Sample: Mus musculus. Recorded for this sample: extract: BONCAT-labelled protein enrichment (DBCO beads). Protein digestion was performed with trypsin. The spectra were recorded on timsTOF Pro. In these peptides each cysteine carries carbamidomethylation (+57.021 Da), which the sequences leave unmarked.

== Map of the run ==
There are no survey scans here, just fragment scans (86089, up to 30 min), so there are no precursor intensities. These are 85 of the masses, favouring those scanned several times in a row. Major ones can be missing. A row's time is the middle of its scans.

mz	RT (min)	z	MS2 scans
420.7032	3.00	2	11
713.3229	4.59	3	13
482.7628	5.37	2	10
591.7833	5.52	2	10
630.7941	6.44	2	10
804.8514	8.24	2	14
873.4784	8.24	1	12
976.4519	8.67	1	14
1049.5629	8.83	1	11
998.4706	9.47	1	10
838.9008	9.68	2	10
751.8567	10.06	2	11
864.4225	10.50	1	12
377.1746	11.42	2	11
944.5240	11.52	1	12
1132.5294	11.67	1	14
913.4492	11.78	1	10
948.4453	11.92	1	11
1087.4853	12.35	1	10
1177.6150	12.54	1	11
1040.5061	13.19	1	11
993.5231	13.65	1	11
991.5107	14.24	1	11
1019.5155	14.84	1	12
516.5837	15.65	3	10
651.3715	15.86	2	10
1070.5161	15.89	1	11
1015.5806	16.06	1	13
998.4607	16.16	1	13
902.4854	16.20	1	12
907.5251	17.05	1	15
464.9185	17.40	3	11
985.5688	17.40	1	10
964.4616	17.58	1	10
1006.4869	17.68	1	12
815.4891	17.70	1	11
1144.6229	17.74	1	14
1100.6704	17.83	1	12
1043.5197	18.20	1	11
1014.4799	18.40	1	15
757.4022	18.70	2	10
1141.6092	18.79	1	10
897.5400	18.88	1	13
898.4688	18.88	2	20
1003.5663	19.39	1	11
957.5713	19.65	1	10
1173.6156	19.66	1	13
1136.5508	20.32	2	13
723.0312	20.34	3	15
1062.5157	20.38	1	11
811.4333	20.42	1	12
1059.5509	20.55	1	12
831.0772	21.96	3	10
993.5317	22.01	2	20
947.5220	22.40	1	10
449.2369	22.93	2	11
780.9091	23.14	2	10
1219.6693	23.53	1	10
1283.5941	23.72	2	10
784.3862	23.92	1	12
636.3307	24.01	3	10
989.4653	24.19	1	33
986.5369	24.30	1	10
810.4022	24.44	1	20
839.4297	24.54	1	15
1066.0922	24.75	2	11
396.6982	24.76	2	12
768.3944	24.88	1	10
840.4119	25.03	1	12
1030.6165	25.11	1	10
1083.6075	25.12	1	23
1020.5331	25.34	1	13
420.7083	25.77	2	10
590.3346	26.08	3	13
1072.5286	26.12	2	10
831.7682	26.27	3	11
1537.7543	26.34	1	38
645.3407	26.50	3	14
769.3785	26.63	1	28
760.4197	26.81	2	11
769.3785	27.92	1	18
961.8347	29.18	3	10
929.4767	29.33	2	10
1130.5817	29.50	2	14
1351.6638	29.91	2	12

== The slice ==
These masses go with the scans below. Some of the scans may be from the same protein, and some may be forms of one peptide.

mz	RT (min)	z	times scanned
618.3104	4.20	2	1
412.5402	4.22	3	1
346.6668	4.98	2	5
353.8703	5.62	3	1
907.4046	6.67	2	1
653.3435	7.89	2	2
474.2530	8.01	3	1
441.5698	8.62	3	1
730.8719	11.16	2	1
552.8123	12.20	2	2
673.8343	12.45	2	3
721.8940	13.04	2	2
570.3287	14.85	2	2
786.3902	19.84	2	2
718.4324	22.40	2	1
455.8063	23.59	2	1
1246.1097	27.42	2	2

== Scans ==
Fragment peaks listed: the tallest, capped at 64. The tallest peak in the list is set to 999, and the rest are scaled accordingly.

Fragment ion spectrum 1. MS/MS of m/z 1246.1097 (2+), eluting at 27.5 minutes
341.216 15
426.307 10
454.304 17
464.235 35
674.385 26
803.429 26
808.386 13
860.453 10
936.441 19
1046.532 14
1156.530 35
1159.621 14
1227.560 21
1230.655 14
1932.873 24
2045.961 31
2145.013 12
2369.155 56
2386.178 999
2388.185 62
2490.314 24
Top candidate: none found

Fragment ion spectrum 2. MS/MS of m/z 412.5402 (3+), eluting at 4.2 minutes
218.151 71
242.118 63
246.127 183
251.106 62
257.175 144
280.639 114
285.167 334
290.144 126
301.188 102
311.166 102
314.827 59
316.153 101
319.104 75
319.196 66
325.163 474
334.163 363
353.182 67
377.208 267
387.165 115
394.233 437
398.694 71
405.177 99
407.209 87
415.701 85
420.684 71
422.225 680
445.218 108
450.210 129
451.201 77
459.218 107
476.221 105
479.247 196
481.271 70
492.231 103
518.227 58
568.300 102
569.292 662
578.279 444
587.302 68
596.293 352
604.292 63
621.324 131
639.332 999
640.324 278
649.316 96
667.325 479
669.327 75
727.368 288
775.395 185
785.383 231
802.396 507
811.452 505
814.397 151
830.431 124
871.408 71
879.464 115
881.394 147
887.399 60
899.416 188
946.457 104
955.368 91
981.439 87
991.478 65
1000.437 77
Top candidate: RAGHSSAYSTAK
Estimated confidence: 99%
From: Isoform 3 of Serine/threonine-protein kinase DCLK2 (Dclk2, Q6PGN3-3) (or a close relative)
Fragment annotation:
639.332	a7
422.225	b4
569.292	y5
667.325	b7
325.163	b7-H2O++
578.279	b6-H2O
394.233	a4
334.163	b7++
596.293	b6
285.167	b3
727.368	y7
640.324	y6
899.416	b9-H2O
246.127	b5-H2O++
814.397	y8
257.175	a3
450.210	b9-H2O++
459.218	b9++
476.221	y9++
492.231	b5-NH3
301.188	y3-H2O
649.316	b7-H2O
415.701	b8++
218.151	y2
398.694	y8-H2O++
319.196	y3

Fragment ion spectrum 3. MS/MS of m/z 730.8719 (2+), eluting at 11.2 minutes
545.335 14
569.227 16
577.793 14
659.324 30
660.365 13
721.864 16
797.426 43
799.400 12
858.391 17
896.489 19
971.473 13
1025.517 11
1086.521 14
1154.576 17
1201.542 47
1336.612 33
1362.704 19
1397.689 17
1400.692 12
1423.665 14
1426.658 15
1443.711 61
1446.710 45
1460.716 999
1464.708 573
Top candidate: LQDRDTEIDDLK
Estimated confidence: 90%
From: Syntaphilin (Snph, Q80U23)
Fragment annotation:
1460.716	precursor
1201.542	b10
858.391	b7
721.864	precursor-H2O++
1086.521	b9
971.473	b8

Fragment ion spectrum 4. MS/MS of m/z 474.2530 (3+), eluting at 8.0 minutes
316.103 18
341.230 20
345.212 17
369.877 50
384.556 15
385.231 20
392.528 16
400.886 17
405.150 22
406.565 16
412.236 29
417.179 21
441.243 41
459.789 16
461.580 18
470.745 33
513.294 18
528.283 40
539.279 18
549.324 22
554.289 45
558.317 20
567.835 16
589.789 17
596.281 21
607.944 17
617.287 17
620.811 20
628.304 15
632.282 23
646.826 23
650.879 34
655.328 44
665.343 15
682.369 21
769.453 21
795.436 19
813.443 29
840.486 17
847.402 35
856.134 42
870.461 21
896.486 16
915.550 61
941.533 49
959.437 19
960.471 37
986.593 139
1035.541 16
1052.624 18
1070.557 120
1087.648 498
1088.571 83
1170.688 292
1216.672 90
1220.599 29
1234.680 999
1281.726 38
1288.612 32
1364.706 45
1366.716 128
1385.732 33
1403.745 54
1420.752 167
Top candidate: GEM(+15.99)TALREELKK
Estimated confidence: 90%
From: Cytoplasmic dynein 1 heavy chain 1 (Dync1h1, Q9JHU4)
Fragment annotation:
1234.680	y10
1087.648	y9
1170.688	y10-CH4SO
1420.752	precursor
986.593	y8
1216.672	y10-H2O
915.550	y7
682.369	y11++
341.230	internal-ALR

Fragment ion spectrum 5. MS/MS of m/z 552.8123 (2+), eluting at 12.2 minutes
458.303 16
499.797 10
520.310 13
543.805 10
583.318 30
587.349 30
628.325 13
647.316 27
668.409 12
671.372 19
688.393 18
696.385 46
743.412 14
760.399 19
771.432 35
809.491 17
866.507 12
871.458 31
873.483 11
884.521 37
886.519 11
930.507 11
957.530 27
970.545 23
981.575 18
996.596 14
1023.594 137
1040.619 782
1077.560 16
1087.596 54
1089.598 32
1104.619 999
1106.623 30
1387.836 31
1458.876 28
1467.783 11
Top candidate: RLM(+15.99)TEILGR
Estimated confidence: 90%
From: Cleavage and polyadenylation specificity factor subunit 5 (Nudt21, Q9CQF3)
Fragment annotation:
1104.619	precursor
884.521	y8-CH4SO
771.432	y7-CH4SO
587.349	y5
583.318	b5-CH4SO
647.316	b5
760.399	b6
671.372	y6-NH3
688.393	y6
458.303	y4
866.507	b8-CH4SO
930.507	b8
873.483	b7
543.805	precursor-H2O++

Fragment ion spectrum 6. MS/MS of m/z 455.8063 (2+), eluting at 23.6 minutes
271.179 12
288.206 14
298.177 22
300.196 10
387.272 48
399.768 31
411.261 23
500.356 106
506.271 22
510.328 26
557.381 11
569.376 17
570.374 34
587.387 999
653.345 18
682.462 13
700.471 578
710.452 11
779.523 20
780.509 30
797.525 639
Top candidate: IPISLVLR
Estimated confidence: 90%
Fragment annotation:
587.387	y5
797.525	y7
700.471	y6
500.356	y4
387.272	y3
510.328	internal-PISLV
411.261	b4
298.177	internal-PIS
569.376	y5-H2O
288.206	y2
682.462	y6-H2O
271.179	y2-NH3

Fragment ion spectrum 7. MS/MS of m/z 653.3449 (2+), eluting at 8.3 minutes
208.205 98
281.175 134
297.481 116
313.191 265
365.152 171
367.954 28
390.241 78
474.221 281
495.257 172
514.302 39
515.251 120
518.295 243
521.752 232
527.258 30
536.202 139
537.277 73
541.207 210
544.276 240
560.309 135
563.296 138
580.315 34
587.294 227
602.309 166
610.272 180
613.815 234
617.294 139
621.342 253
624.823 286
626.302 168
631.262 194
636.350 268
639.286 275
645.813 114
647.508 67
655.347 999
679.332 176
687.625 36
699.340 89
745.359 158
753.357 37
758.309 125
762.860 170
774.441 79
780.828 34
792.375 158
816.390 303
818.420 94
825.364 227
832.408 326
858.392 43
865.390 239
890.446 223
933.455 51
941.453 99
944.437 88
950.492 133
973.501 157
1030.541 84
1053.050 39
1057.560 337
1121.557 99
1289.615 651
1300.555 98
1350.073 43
Top candidate: unassigned

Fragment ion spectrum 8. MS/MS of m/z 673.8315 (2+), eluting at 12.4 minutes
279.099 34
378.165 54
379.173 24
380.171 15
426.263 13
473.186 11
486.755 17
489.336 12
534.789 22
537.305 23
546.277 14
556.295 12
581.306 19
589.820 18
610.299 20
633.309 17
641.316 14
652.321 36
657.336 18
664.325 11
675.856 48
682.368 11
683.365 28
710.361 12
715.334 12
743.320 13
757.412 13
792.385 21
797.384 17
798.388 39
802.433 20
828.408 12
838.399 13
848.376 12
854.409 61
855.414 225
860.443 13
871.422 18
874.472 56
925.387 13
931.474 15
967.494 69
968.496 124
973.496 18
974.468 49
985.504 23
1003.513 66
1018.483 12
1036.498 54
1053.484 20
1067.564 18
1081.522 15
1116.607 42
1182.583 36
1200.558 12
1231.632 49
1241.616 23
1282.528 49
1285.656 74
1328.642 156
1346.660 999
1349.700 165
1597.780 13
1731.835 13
Top candidate: DDIESLHDKFK
Estimated confidence: 90%
From: Cytoplasmic dynein 1 heavy chain 1 (Dync1h1, Q9JHU4)
Fragment annotation:
1346.660	precursor
1003.513	y8
874.472	y7
1231.632	y10
1116.607	y9
537.305	y4
985.504	y8-H2O
1053.484	b9
657.336	y5-NH3
925.387	b8
1200.558	b10
473.186	b4
Looks chimeric with: YDVIGDQEHLR (2+), giving b2 279.099, b3 378.165, y6 797.384, y7 854.409, y8 967.494

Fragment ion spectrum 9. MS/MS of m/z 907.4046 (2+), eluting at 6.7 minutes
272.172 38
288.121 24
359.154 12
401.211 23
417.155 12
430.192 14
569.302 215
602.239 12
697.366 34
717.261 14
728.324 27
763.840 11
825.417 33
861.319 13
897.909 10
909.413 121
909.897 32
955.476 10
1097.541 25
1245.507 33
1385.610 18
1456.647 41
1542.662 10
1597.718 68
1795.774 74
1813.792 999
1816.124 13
Top candidate: SEAAAGDDGSQQQPAEPR
Estimated confidence: 99%
From: Myelin expression factor 2 (Myef2, Q8C854)
Fragment annotation:
1813.792	precursor
569.302	y5
1597.718	y16
272.172	y2
697.366	y6
825.417	y7
1245.507	b13
728.324	y14++
1097.541	y10
288.121	b3
401.211	y3
430.192	b5
717.261	b8
861.319	b10
602.239	b7
359.154	b4
763.840	y15++

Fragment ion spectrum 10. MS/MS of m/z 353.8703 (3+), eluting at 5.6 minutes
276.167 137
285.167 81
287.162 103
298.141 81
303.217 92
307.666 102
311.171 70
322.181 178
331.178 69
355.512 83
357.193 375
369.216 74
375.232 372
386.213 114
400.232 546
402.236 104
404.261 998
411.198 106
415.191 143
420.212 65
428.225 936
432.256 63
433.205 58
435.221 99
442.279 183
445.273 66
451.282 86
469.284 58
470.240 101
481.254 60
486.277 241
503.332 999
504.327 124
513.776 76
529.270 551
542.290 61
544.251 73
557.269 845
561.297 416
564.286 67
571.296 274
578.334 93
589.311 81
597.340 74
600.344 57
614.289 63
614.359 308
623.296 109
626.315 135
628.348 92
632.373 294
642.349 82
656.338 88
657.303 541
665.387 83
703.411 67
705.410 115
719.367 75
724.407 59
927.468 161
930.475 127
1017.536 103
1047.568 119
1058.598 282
Top candidate: REAAEVTRK
Estimated confidence: 99%
From: Cytoplasmic dynein 1 heavy chain 1 (Dync1h1, Q9JHU4)
Fragment annotation:
503.332	y4
404.261	y3
428.225	b4
557.269	b5
529.270	a5
400.232	a4
357.193	b3
614.359	y5-H2O
632.373	y5
411.198	b4-NH3
303.217	y2
656.338	b6
703.411	y6

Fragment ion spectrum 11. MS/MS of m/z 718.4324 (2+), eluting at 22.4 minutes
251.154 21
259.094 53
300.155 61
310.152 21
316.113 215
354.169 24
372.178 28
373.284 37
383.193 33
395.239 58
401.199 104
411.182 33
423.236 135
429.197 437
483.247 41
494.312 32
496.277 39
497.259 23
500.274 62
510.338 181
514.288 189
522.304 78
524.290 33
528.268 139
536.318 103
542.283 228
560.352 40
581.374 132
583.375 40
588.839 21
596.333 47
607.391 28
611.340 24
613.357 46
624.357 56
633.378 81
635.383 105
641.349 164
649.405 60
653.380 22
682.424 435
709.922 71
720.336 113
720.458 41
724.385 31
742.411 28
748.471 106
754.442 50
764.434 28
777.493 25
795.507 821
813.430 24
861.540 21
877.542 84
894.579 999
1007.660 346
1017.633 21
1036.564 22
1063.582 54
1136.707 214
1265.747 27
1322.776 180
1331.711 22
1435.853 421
Top candidate: IGEEIVITAHILK
Estimated confidence: 99%
From: Acyl-coenzyme A thioesterase 13 (Acot13, Q9CQR4)
Fragment annotation:
894.579	y8
795.507	y7
429.197	b4
682.424	y6
1435.853	precursor
1007.660	y9
542.283	b5
316.113	internal-GEE
1136.707	y10
514.288	a5
510.338	y4
1322.776	y12
641.349	b6
423.236	internal-ITAH
581.374	y5
877.542	y8-NH3
633.378	y11++
709.922	precursor-NH3++
300.155	b3
1063.582	b10
259.094	internal-EE
754.442	b7
613.357	a6
560.352	y10-NH3++
373.284	y3
411.182	b4-H2O
372.178	internal-EEI
1265.747	y11
777.493	y7-H2O
354.169	internal-EEI-H2O
653.380	y12-NH3++
310.152	internal-TAH
588.839	b11++

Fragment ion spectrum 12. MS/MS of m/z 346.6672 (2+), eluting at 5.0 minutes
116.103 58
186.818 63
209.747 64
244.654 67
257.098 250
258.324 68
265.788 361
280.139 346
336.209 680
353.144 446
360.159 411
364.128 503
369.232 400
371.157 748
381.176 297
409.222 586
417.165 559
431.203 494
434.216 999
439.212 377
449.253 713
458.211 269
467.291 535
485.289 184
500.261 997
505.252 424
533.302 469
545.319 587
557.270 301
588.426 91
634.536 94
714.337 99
Top candidate: NSGTGEK
Estimated confidence: 85%
From: Myelin expression factor 2 (Myef2, Q8C854)
Fragment annotation:
434.216	y4
417.165	b5

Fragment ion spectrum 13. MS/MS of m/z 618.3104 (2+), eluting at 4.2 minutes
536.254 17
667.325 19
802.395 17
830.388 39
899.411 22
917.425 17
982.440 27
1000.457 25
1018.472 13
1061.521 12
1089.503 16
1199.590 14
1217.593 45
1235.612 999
Top candidate: RAGHSSAYSTAK
Estimated confidence: 90%
From: Isoform 3 of Serine/threonine-protein kinase DCLK2 (Dclk2, Q6PGN3-3) (or a close relative)
Fragment annotation:
1235.612	precursor
830.388	b8
1000.457	b10-H2O
899.411	b9-H2O
667.325	b7
917.425	b9
536.254	b11-H2O++
802.395	a8
1089.503	b11
1018.472	b10

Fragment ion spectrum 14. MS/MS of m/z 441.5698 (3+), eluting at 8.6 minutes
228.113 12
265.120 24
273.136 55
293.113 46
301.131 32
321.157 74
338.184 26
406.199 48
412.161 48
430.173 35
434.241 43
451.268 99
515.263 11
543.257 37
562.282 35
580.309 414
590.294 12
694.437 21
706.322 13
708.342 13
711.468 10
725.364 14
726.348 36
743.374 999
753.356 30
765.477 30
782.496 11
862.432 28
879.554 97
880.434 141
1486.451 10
Top candidate: (-17.03)-QFEKQVELYR
Estimated confidence: 75%
From: Cytoplasmic dynein 1 heavy chain 1 (Dync1h1, Q9JHU4), if the peptide is right
Fragment annotation:
743.374	b6
580.309	y4
451.268	y3
321.157	y2-NH3
406.199	internal-ELY
434.241	y3-NH3
726.348	b6-NH3
338.184	y2
725.364	b6-H2O

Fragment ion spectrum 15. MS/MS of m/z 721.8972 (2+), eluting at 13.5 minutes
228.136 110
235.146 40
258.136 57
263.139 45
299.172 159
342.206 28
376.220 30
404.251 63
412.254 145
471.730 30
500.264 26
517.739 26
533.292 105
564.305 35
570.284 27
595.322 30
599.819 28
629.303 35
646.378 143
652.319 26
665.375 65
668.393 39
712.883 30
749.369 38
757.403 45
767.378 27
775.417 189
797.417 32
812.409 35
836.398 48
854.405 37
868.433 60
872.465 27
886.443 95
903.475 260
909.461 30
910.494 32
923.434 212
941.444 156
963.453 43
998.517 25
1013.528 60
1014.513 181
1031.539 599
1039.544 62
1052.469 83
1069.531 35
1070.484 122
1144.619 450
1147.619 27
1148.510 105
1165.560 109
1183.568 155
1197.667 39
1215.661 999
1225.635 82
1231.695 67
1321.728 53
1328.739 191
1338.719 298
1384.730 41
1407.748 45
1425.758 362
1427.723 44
Top candidate: NIAIQQELEKEK
Estimated confidence: 99%
From: STAM-binding protein (Stambp, Q9CQ26)
Fragment annotation:
1215.661	y10
1031.539	y8
1144.619	y9
903.475	y7
1328.739	y11
775.417	y6
1014.513	y8-NH3
299.172	b3
412.254	b4
646.378	y5
228.136	b2
533.292	y4
886.443	y7-NH3
404.251	y3
1039.544	b9
1013.528	y8-H2O
757.403	y6-H2O
1197.667	y10-H2O
564.305	y9-NH3++
797.417	b7
910.494	b8
712.883	precursor-H2O++
599.819	y10-NH3++

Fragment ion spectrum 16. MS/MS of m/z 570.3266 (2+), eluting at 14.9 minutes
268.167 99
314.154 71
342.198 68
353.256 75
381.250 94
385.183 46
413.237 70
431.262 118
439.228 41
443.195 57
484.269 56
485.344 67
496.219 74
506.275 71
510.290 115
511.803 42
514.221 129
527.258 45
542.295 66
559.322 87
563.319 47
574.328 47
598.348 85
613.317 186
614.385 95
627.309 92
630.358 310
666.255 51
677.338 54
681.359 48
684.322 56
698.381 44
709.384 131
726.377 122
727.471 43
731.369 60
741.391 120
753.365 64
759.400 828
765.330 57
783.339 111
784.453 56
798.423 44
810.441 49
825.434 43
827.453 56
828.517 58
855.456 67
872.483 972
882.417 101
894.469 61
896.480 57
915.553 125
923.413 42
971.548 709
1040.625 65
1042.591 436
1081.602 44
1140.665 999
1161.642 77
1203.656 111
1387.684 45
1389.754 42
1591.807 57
Top candidate: PAVIEAQNAVK
Estimated confidence: 99%
From: Cytoplasmic dynein 1 heavy chain 1 (Dync1h1, Q9JHU4)
Fragment annotation:
872.483	y8
759.400	y7
971.548	y9
1042.591	y10
630.358	y6
709.384	b7
741.391	y7-H2O
431.262	y4
510.290	b5
268.167	b3
381.250	b4
559.322	y5
353.256	a4
413.237	internal-AVIE
855.456	y8-NH3
542.295	y5-NH3
894.469	b9
563.319	b6-H2O
385.183	internal-AQNA

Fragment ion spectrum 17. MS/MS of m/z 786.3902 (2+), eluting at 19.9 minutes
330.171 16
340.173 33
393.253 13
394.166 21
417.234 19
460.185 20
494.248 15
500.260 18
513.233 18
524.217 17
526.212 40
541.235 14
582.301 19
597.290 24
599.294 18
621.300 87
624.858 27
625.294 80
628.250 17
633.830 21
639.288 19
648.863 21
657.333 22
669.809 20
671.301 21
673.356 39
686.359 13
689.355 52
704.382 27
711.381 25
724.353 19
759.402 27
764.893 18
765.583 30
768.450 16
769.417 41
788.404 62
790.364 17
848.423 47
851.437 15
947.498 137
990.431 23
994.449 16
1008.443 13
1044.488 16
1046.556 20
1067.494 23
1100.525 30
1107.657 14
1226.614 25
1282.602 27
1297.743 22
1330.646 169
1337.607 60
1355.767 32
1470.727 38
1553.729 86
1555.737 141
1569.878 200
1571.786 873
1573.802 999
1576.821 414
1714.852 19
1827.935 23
Top candidate: (-17.03)-QDLADVVQVCEGKK
Estimated confidence: 90%
From: Cytoplasmic dynein 1 heavy chain 1 (Dync1h1, Q9JHU4)
Fragment annotation:
947.498	y8
621.300	y5
625.294	b6
848.423	y7
526.212	b5
673.356	y12++
394.166	b4-NH3
1046.556	y9
724.353	b7

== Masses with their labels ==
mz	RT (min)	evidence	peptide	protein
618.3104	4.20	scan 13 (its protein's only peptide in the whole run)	RAGHSSAYSTAK	Dclk2 (or a close relative) (rests on one peptide)
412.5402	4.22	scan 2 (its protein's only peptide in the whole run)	RAGHSSAYSTAK	Dclk2 (or a close relative) (rests on one peptide)
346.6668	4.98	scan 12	NSGTGEK	Myef2
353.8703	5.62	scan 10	REAAEVTRK	Dync1h1
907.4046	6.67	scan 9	SEAAAGDDGSQQQPAEPR	Myef2
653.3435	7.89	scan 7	unknown	-
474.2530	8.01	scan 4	GEM(+15.99)TALREELKK	Dync1h1
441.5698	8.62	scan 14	(-17.03)-QFEKQVELYR (uncertain)	Dync1h1, if the peptide is right
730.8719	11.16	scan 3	LQDRDTEIDDLK	Snph
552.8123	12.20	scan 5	RLM(+15.99)TEILGR	Nudt21
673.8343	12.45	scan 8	DDIESLHDKFK	Dync1h1
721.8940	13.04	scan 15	NIAIQQELEKEK	Stambp
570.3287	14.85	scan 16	PAVIEAQNAVK	Dync1h1
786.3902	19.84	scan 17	(-17.03)-QDLADVVQVCEGKK	Dync1h1
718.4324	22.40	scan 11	IGEEIVITAHILK	Acot13
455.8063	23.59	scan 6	IPISLVLR	-
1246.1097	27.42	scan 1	unknown	-

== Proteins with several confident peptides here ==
- Scans 4, 8, 10, 16 and 17: 5 peptides of Cytoplasmic dynein 1 heavy chain 1 (Dync1h1, Q9JHU4). These scans cover residues 612-622, 2171-2182, 3285-3295, 3773-3781 and 4427-4440 of its 4644 residues. Scan 14 may belong here too.
- Scans 9 and 12: 2 peptides of Myelin expression factor 2 (Myef2, Q8C854). These scans cover residues 7-24 and 79-85 of its 591 residues.